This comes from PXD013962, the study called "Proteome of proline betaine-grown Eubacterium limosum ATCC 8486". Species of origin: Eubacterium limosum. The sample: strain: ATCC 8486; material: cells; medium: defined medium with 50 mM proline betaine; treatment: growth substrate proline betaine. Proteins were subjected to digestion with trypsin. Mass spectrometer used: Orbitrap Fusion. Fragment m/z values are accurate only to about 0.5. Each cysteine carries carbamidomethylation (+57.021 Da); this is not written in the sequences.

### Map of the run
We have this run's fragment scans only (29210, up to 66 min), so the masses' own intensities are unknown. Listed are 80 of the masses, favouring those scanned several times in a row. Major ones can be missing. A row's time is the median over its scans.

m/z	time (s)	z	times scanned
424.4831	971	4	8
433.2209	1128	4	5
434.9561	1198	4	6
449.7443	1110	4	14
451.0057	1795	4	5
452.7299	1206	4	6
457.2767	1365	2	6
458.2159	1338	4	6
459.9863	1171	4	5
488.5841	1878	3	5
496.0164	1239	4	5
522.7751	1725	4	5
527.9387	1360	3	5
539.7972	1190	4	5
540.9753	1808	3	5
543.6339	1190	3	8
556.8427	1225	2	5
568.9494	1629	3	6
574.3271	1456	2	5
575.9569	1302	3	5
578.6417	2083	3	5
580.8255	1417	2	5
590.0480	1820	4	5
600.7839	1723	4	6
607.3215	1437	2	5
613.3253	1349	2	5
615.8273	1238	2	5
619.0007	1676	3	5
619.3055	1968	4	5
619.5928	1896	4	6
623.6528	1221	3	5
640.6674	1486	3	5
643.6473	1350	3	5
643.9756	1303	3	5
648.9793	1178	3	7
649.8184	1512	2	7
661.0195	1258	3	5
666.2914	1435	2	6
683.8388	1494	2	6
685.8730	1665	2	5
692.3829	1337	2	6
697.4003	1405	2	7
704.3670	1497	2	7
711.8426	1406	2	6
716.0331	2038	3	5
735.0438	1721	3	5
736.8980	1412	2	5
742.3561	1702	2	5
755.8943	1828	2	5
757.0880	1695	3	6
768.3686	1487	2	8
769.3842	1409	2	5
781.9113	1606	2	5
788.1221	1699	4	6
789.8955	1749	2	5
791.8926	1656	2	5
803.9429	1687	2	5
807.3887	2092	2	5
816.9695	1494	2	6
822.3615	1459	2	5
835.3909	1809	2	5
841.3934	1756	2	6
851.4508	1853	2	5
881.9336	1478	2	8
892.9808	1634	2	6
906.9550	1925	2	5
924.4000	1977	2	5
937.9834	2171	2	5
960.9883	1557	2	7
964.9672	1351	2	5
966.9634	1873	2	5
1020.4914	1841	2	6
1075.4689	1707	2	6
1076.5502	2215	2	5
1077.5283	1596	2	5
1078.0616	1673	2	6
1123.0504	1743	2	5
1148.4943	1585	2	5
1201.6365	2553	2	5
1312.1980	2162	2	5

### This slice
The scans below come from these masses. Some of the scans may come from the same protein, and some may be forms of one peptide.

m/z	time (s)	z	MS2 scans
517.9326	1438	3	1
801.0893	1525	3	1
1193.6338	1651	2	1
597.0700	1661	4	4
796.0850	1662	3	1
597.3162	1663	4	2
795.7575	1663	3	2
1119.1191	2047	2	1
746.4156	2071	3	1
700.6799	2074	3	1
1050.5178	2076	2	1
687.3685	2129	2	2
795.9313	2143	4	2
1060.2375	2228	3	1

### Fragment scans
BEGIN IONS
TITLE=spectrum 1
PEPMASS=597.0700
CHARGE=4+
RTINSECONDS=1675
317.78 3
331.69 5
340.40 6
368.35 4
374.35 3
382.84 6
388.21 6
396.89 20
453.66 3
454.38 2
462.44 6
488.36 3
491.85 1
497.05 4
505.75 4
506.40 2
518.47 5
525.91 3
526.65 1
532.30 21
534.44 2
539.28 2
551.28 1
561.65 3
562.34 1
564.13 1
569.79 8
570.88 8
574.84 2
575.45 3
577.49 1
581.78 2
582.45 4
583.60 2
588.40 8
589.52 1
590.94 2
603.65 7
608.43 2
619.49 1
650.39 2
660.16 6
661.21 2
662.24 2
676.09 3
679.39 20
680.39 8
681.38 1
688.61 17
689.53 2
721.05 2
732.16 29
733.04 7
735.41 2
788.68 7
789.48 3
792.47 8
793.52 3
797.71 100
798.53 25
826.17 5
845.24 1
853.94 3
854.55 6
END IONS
What each peak is: y14++ 688.61, y15++ 732.16, y16++ 797.71, y16+++ 532.30, y17++ 853.94, b7 679.39, b8 792.47, b8++ or y12-H2O+++ 396.89, b7 isotope 680.39, b8 isotope 793.52
Assignment: VHTVGNAIMSGIGIGDKPVTGYAK
How sure: 0.99
Source protein: Pyruvate kinase (B2M23_14070, A0AAC9QVP6)

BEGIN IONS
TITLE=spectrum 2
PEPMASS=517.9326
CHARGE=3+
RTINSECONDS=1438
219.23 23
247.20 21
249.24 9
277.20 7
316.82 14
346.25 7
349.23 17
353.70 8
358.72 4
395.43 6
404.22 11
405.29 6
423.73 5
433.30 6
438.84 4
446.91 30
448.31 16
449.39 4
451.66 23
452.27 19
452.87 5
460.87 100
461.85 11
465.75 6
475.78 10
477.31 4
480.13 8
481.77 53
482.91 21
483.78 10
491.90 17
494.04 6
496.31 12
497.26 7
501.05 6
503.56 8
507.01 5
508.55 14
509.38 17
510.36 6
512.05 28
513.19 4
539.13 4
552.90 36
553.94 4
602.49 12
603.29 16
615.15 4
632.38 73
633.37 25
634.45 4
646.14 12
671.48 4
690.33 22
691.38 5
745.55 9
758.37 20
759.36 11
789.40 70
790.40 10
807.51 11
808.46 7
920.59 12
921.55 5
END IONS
What each peak is: y3 349.23, y4 448.31, y6 632.38, y6++ 316.82, y7 745.55, y8++ 423.73, b5++ 353.70, b6 807.51, b6++ 404.22, b7 920.59, b7++ 460.87, b9++ 552.90, b10++ 602.49, b11++ 646.14, b6-H2O 789.40, parent-H2O+++ 512.05, y4 isotope 449.39, y6 isotope 633.37, b6-H2O isotope 790.40, b6 isotope 808.46, b7 isotope 921.55
Assignment: YRPECTILAVSDK
How sure: 0.99
Source protein: Pyruvate kinase (B2M23_14070, A0AAC9QVP6)

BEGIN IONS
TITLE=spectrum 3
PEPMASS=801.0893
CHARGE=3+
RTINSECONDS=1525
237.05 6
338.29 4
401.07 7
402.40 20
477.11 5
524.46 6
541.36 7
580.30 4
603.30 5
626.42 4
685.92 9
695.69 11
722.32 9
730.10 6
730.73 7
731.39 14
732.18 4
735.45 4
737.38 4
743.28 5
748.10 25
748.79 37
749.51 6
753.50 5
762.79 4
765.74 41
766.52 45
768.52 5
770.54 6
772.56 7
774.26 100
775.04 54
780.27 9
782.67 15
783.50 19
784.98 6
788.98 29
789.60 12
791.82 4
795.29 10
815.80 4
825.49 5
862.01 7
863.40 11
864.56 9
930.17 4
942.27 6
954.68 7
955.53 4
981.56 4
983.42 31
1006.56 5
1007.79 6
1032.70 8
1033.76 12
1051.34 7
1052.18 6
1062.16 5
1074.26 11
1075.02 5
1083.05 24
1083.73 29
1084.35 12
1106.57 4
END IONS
What each peak is: y7 735.45, y8 863.40, y12++ 603.30, y17++ 862.01, y19++ 954.68, y20++ 983.42, y21++ 1032.70, y22++ 1083.05, y22+++ 722.32, b2 237.05, b3 338.29, y22-H2O++ 1074.26, b8-H2O 774.26, parent-H2O+++ 795.29
Assignment: VHTVGNAIM[+15.9949]SGIGIGDKPVTGYAK
How sure: 0.90
Source protein: Pyruvate kinase (B2M23_14070, A0AAC9QVP6)

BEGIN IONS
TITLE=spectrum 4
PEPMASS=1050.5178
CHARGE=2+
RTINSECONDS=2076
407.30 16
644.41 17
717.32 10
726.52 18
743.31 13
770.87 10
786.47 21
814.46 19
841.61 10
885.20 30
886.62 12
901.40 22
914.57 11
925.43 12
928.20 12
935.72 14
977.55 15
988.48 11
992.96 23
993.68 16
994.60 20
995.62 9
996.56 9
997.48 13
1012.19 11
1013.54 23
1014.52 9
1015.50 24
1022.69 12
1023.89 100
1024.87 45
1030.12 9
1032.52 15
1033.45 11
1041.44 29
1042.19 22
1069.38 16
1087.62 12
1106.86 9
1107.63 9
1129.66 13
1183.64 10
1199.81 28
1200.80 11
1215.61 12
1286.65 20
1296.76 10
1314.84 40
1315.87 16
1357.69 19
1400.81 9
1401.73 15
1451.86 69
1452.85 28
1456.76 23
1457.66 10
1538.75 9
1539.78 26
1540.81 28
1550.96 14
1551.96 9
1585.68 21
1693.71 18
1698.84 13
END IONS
What each peak is: y6 644.41, y7 743.31, y8 814.46, y10 1013.54, y12 1199.81, y13 1314.84, y14 1451.86, y15 1550.96, y17++ 885.20, b7 786.47, b8 901.40, b9 988.48, b10 1087.62, b11 1215.61, b12 1286.65, b13 1357.69, b14 1456.76, b15 1585.68, b16 1698.84, b18++ 928.20, y13-H2O 1296.76, b10-H2O 1069.38, y7-NH3 or y14++ 726.52, parent-H2O++ 1041.44, y10 isotope 1014.52, y12 isotope 1200.80, y13 isotope 1315.87, y14 isotope 1452.85, b14 isotope 1457.66, y15 isotope 1551.96
Assignment: DTDSMVHDSVQAAVELGVVK
How sure: 0.99
Source protein: Pyruvate kinase (B2M23_14070, A0AAC9QVP6)

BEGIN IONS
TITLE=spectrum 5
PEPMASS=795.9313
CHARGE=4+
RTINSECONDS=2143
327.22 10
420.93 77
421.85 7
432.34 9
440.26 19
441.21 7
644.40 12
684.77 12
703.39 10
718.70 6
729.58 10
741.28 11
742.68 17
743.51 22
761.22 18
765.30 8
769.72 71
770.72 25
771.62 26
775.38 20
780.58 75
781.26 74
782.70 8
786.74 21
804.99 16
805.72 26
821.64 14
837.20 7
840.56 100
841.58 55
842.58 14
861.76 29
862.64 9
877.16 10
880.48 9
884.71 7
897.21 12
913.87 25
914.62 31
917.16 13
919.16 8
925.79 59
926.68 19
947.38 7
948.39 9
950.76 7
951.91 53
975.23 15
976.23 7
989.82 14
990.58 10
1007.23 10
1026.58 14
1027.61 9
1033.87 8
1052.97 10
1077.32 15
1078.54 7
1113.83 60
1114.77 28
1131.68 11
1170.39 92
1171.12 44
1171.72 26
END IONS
What each peak is: y4 432.34, y6 644.40, y7 743.51, y8 840.56, y8++ 420.93, y14++ 769.72, y15++ 804.99, y16++ 861.76, y17++ 897.21, y18++ 925.79, y20++ 1033.87, y21++ 1077.32, y21+++ 718.70, y23+++ 775.38, y25+++ 837.20, y26+++ 880.48, y28+++ 951.91, b4 327.22, b5 440.26, b11 1026.58, b16++ 729.58, b18++ 821.64, b21++ 975.23, b23++ 1113.83, b24++ 1170.39, b5 isotope 441.21, y8 isotope 841.58, b11 isotope 1027.61
Assignment: AAAIITEEGGLSSEGAIAGLHYNIPVIVGVEK via the M+2 peak
How sure: 0.98
Source protein: Pyruvate kinase (B2M23_14070, A0AAC9QVP6)

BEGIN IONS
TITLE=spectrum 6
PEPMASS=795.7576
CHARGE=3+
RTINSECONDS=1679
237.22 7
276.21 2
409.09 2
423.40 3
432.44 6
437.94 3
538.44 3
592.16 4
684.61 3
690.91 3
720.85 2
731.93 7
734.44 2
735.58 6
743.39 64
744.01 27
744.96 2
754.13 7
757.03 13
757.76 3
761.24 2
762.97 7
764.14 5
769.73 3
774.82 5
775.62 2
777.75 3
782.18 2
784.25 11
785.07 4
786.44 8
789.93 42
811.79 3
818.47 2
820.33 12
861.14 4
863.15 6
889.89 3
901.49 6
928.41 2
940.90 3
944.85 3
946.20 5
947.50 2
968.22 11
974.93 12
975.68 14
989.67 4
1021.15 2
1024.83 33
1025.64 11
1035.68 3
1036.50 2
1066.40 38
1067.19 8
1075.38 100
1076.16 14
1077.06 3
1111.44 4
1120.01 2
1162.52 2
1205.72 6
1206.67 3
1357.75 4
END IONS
Relative to scan 3, the neutral mass is about 16.00 Da lighter. The peaks in common include scan 3's b2 and y7. Moved by the same mass, divided by the ion's charge: scan 3's y21++ to 1024.83, y22++ to 1075.38.
What each peak is: y7 735.58, y10 1035.68, y12 1205.72, y15++ 731.93, y21++ 1024.83, y22++ 1075.38, b2 237.22, y22-H2O++ 1066.40, y23-H2O+++ 757.03, b20++ or y20++ 974.93, parent-H2O+++ 789.93, y10 isotope 1036.50, y12 isotope 1206.67
Assignment: VHTVGNAIMSGIGIGDKPVTGYAK
How sure: 0.99
Source protein: Pyruvate kinase (B2M23_14070, A0AAC9QVP6)

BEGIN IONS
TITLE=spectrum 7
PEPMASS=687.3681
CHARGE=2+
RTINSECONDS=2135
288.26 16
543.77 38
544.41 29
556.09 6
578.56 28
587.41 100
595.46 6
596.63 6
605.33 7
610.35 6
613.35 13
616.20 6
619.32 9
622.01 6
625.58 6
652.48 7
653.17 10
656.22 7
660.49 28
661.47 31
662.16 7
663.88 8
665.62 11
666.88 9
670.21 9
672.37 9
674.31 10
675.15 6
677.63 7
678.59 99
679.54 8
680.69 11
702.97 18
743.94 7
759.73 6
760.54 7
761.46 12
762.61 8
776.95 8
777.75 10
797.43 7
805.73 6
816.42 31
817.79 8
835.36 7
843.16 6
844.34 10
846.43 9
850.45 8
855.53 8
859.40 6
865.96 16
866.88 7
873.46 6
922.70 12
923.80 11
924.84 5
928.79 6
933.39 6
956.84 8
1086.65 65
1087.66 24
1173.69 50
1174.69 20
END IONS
What each peak is: y5 674.31, y6 761.46, y9 1086.65, y9++ 543.77, y10 1173.69, y10++ 587.41, b3 288.26, b6 613.35, y10-H2O++ 578.56, b6-H2O 595.46, a7 672.37, parent-H2O++ 678.59, y9 isotope 1087.66, y10 isotope 1174.69
Assignment: SLSPDISWILDK
How sure: 0.90
Source protein: Pyruvate kinase (B2M23_14070, A0AAC9QVP6)

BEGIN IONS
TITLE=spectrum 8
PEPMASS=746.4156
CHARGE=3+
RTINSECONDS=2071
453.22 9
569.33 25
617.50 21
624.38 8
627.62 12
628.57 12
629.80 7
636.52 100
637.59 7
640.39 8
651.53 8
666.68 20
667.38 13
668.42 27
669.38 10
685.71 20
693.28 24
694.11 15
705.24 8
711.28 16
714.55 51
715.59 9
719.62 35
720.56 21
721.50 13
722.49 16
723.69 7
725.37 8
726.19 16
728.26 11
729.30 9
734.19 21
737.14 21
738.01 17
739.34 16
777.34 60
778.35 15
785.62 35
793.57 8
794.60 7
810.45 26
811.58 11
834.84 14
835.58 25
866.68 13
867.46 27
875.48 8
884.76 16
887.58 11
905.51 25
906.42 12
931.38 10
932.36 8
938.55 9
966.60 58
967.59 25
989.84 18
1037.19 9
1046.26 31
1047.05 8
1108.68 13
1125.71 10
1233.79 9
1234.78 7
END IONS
What each peak is: y7 777.34, y8 905.51, y12++ 636.52, y14++ 714.55, y16++ 785.62, y18++ 884.76, b6 569.33, b7 668.42, b9 810.45, b10 867.46, b11 966.60, b14 1233.79, b14++ 617.50, b15++ 667.38, b22++ 1046.26, y18-H2O++ 875.48, b22-H2O++ 1037.19, a7 640.39, y8++ or b5-NH3 453.22, b7 isotope 669.38, y7 isotope 778.35, b9 isotope 811.58, y8 isotope 906.42, b11 isotope 967.59, b14 isotope 1234.78
Assignment: IGDLAVVAAGVPLGVQGNTNMIK
How sure: 0.99
Source protein: Pyruvate kinase (B2M23_14070, A0AAC9QVP6)

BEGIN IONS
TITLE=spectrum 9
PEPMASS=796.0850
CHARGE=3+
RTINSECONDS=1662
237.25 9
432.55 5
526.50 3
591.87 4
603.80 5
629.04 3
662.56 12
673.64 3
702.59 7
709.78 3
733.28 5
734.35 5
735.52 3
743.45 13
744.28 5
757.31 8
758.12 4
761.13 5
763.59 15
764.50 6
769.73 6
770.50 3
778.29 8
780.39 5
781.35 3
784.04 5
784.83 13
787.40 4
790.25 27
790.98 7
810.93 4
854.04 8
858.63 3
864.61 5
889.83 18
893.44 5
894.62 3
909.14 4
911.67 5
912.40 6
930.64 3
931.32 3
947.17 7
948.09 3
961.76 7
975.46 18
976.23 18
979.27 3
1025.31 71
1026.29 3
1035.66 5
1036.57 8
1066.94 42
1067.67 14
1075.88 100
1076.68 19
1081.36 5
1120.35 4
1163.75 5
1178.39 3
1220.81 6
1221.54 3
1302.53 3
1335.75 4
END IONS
What each peak is: y10 1035.66, y17++ 854.04, y18++ 889.83, y19++ 947.17, y21++ 1025.31, y22++ 1075.88, b2 237.25, y23-H2O+++ 757.31, y20++ or b20++ 975.46, y22-H2O++ or y22-NH3++ 1066.94, parent-H2O+++ 790.25
Assignment: VHTVGN[+0.9840]AIMSGIGIGDKPVTGYAK
How sure: 0.35
Source protein: Pyruvate kinase (B2M23_14070, A0AAC9QVP6), if the peptide is right

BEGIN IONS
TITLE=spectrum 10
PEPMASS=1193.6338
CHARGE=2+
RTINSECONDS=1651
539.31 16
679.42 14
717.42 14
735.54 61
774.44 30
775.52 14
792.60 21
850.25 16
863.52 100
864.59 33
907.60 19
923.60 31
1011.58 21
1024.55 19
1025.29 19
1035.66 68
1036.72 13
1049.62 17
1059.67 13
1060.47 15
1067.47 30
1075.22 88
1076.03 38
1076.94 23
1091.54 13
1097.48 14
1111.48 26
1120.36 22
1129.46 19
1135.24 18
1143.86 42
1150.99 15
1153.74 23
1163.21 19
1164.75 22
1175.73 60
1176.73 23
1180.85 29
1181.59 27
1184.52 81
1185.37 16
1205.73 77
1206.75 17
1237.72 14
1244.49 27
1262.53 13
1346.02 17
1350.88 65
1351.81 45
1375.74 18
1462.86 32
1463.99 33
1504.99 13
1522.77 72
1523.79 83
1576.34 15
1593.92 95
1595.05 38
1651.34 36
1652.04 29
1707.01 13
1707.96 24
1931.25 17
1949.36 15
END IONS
What each peak is: y5 539.31, y7 735.54, y8 863.52, y10 1035.66, y12 1205.73, y14 1375.74, y15 1462.86, y16 1593.92, y17 1707.01, y20 1949.36, y21++ 1024.55, y22++ 1075.22, y23++ 1143.86, b7 679.42, b8 792.60, b9 923.60, b11 1067.47, b12 1180.85, b13 1237.72, b14 1350.88, b16 1522.77, b23++ 1120.36, y7-H2O 717.42, b8-H2O 774.44, b11-H2O 1049.62, b16-H2O 1504.99, b20-NH3 or y20-H2O 1931.25, parent-H2O++ 1184.52, y8 isotope 864.59, y10 isotope 1036.72, y12 isotope 1206.75, b14 isotope 1351.81, y15 isotope 1463.99, b16 isotope 1523.79, y16 isotope 1595.05
Assignment: VHTVGNAIMSGIGIGDKPVTGYAK via the M+1 peak
How sure: 0.99
Source protein: Pyruvate kinase (B2M23_14070, A0AAC9QVP6)

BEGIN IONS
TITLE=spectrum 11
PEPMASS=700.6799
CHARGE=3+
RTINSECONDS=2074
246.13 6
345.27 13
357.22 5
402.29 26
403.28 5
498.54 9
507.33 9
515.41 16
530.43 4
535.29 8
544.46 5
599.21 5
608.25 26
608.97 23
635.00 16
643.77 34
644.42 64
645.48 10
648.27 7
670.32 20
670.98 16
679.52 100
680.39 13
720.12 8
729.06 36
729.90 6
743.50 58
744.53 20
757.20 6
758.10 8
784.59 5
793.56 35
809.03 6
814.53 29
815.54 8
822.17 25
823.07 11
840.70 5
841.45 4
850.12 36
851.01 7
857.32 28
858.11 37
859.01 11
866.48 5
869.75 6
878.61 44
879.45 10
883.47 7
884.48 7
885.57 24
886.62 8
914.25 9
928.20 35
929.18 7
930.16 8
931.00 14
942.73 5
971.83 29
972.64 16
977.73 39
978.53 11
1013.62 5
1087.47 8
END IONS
Same neutral mass as scan 4, in a different charge state and at about the same time. Shared peaks include scan 4's b10, b18++, y6, y7, y8 and y10.
What each peak is: y2 246.13, y3 345.27, y4 402.29, y5 515.41, y6 644.42, y7 743.50, y8 814.53, y9 885.57, y10 1013.62, y10++ 507.33, y18++ 942.73, b10 1087.47, b10++ 544.46, b11++ 608.25, b12++ 643.77, b13++ 679.52, b14++ 729.06, b15++ 793.56, b16++ 850.12, b17++ 878.61, b18++ 928.20, b19++ 977.73, b10-H2O++ 535.29, b12-H2O++ 635.00, b13-H2O++ 670.32, y4 isotope 403.28, y6 isotope 645.48, y7 isotope 744.53, y8 isotope 815.54, y9 isotope 886.62
Assignment: DTDSMVHDSVQAAVELGVVK
How sure: 0.99
Source protein: Pyruvate kinase (B2M23_14070, A0AAC9QVP6)

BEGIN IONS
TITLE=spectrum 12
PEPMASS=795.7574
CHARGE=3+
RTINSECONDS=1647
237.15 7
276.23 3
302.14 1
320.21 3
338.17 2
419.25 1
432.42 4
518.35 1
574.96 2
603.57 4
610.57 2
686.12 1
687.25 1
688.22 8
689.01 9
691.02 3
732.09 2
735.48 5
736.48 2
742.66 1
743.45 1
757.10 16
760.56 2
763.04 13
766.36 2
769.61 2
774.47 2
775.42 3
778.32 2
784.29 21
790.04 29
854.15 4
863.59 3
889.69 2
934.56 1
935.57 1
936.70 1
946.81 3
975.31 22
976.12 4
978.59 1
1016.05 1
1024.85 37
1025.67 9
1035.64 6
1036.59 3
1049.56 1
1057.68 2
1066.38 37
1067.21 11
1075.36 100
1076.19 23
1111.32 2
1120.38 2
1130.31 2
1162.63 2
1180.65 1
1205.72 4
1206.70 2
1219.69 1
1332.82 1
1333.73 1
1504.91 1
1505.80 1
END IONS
The same precursor as scan 6. Shared peaks include scan 6's b2, y7, y10, y12, y21++ and y22++.
What each peak is: y7 735.48, y8 863.59, y8++ 432.42, y10 1035.64, y12 1205.72, y12++ 603.57, y17++ 854.15, y18++ 889.69, y19++ 946.81, y20++ 975.31, y21++ 1024.85, y22++ 1075.36, y23+++ 763.04, b2 237.15, b12 1180.65, b23++ 1120.38, y22-H2O++ 1066.38, b3-H2O 320.21, b8-H2O 774.47, b8-NH3 775.42, b23-H2O++ 1111.32, y23-H2O+++ or y23-NH3+++ 757.10, parent-H2O+++ 790.04, y7 isotope 736.48, y10 isotope 1036.59, y12 isotope 1206.70
Assignment: VHTVGNAIMSGIGIGDKPVTGYAK
How sure: 0.99
Source protein: Pyruvate kinase (B2M23_14070, A0AAC9QVP6)

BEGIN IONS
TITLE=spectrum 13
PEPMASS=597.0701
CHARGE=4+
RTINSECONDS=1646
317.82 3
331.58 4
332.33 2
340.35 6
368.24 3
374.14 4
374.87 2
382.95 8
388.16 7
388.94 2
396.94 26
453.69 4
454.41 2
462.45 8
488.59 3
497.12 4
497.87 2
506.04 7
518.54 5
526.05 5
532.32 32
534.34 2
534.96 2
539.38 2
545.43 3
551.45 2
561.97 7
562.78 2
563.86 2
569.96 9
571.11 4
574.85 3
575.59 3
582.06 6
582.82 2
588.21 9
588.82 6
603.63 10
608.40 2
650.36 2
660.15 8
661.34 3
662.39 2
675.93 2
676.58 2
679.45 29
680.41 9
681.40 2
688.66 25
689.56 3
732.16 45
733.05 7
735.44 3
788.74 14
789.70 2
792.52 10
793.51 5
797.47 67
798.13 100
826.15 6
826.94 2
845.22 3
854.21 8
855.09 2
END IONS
Same precursor as scan 1 and at about the same time. The peaks in common include that scan's b7, b8, y14++, y15++, y16++ and y16+++.
What each peak is: y7 735.44, y12++ 603.63, y13++ 660.15, y14++ 688.66, y15++ 732.16, y16++ 797.47, y16+++ 532.32, y17+++ 569.96, b7 679.45, b8 792.52, b9++ 462.45, b14++ 675.93, b7 isotope 680.41, b8 isotope 793.51
Assignment: VHTVGNAIMSGIGIGDKPVTGYAK
How sure: 0.99
Source protein: Pyruvate kinase (B2M23_14070, A0AAC9QVP6)

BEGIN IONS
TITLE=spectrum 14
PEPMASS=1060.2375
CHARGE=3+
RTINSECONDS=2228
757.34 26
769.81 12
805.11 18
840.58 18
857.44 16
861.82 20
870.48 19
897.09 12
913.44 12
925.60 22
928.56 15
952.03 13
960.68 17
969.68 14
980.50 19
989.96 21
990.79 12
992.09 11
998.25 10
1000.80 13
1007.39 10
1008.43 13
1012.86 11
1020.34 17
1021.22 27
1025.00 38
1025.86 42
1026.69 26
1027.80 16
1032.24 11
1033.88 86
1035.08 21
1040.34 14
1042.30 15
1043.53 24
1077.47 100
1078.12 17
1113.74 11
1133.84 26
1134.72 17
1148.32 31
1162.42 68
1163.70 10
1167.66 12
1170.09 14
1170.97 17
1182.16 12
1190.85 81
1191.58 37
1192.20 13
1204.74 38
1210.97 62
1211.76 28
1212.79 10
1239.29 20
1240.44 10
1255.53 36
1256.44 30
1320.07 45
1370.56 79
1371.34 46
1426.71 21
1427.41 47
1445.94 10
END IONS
What each peak is: y8 840.58, y16++ 861.82, y17++ 897.09, y18++ 925.60, y19++ 989.96, y20++ 1033.88, y21++ 1077.47, y22++ 1133.84, y23++ 1162.42, y24++ 1190.85, y25++ 1255.53, y26++ 1320.07, y27++ 1370.56, y28++ 1426.71, b10 913.44, b24++ 1170.09, b23++ or b12 1113.74
Assignment: AAAIITEEGGLSSEGAIAGLHYNIPVIVGVEK
How sure: 0.99
Source protein: Pyruvate kinase (B2M23_14070, A0AAC9QVP6)

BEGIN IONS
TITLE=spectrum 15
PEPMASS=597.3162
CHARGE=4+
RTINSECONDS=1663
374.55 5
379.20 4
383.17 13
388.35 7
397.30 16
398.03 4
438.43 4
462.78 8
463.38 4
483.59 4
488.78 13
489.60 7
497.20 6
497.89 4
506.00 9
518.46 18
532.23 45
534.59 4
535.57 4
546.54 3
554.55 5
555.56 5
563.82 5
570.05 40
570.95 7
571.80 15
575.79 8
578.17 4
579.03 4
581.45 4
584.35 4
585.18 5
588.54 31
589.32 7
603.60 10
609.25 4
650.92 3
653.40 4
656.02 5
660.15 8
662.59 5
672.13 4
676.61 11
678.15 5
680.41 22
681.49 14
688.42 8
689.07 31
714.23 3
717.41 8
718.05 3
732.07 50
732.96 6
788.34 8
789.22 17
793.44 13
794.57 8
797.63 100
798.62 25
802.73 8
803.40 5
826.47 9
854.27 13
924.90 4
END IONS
Relative to scan 13, this peptide measures about 0.98 Da heavier. Shared peaks include scan 13's b9++, y12++, y13++, y14++, y15++, y16++, y16+++ and y17+++.
What each peak is: y10++ 518.46, y12++ 603.60, y13++ 660.15, y14++ 688.42, y15++ 732.07, y16++ 797.63, y16+++ 532.23, y17++ 854.27, y17+++ 570.05, b6 609.25, b7 680.41, b8 793.44, b8++ 397.30, b9++ 462.78, b14++ 676.61, b17++ 826.47, b8 isotope 794.57
Assignment: VHTVGN[+0.9840]AIMSGIGIGDKPVTGYAK
How sure: 0.90
Source protein: Pyruvate kinase (B2M23_14070, A0AAC9QVP6)

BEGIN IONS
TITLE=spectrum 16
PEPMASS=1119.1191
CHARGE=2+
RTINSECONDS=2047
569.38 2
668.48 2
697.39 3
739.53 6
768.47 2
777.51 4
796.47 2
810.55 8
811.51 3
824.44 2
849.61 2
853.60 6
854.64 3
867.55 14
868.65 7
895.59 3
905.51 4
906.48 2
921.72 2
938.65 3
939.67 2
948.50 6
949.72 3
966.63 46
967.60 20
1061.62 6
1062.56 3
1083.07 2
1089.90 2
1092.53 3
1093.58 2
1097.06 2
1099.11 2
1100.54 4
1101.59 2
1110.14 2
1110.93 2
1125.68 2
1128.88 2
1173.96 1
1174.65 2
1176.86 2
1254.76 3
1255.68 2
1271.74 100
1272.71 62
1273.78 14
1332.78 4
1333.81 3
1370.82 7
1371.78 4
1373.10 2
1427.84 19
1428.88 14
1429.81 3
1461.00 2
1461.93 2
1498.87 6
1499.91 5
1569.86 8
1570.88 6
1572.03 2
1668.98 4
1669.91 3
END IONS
Same neutral mass as scan 8, at another charge and at about the same time. Shared peaks include scan 8's b6, b7, b9, b10, b11, y7 and y8.
What each peak is: y7 777.51, y8 905.51, y10 1061.62, y12 1271.74, y13 1370.82, y14 1427.84, y15 1498.87, y16 1569.86, y17 1668.98, b6 569.38, b7 668.48, b8 739.53, b9 810.55, b10 867.55, b11 966.63, b13 1176.86, b15 1332.78, b16 1461.00, y12-NH3 1254.76, b10-H2O 849.61, a11 938.65, parent-H2O++ 1110.14, b9 isotope 811.51, b10 isotope 868.65, y8 isotope 906.48, b11 isotope 967.60, y10 isotope 1062.56, y12-NH3 isotope 1255.68, y12 isotope 1272.71, b15 isotope 1333.81, y13 isotope 1371.78, y14 isotope 1428.88, b16 isotope 1461.93, y16 isotope 1570.88, y17 isotope 1669.91
Assignment: IGDLAVVAAGVPLGVQGNTNMIK
How sure: 0.99
Source protein: Pyruvate kinase (B2M23_14070, A0AAC9QVP6)

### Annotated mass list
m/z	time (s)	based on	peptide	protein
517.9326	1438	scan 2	YRPECTILAVSDK	Pyruvate kinase (A0AAC9QVP6)
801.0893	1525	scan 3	VHTVGNAIM[+15.9949]SGIGIGDKPVTGYAK	Pyruvate kinase (A0AAC9QVP6)
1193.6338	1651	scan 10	VHTVGNAIMSGIGIGDKPVTGYAK via the M+1 peak	Pyruvate kinase (A0AAC9QVP6)
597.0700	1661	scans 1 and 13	VHTVGNAIMSGIGIGDKPVTGYAK	Pyruvate kinase (A0AAC9QVP6)
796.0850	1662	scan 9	VHTVGN[+0.9840]AIMSGIGIGDKPVTGYAK (only a guess)	Pyruvate kinase (A0AAC9QVP6), if the peptide is right
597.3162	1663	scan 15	VHTVGN[+0.9840]AIMSGIGIGDKPVTGYAK	Pyruvate kinase (A0AAC9QVP6)
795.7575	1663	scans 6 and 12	VHTVGNAIMSGIGIGDKPVTGYAK	Pyruvate kinase (A0AAC9QVP6)
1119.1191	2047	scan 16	IGDLAVVAAGVPLGVQGNTNMIK	Pyruvate kinase (A0AAC9QVP6)
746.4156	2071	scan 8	IGDLAVVAAGVPLGVQGNTNMIK	Pyruvate kinase (A0AAC9QVP6)
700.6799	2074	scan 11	DTDSMVHDSVQAAVELGVVK	Pyruvate kinase (A0AAC9QVP6)
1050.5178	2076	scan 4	DTDSMVHDSVQAAVELGVVK	Pyruvate kinase (A0AAC9QVP6)
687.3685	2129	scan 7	SLSPDISWILDK	Pyruvate kinase (A0AAC9QVP6)
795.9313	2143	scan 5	AAAIITEEGGLSSEGAIAGLHYNIPVIVGVEK via the M+2 peak	Pyruvate kinase (A0AAC9QVP6)
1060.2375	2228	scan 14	AAAIITEEGGLSSEGAIAGLHYNIPVIVGVEK	Pyruvate kinase (A0AAC9QVP6)

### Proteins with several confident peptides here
- Scans 1, 2, 3, 4, 5, 6, 7, 8, 10, 11, 12, 13, 14, 15 and 16: 6 peptides of Pyruvate kinase (B2M23_14070, A0AAC9QVP6). These scans cover residues 388-400, 423-489 and 509-552 of its 580 residues. Scan 9 may belong here too.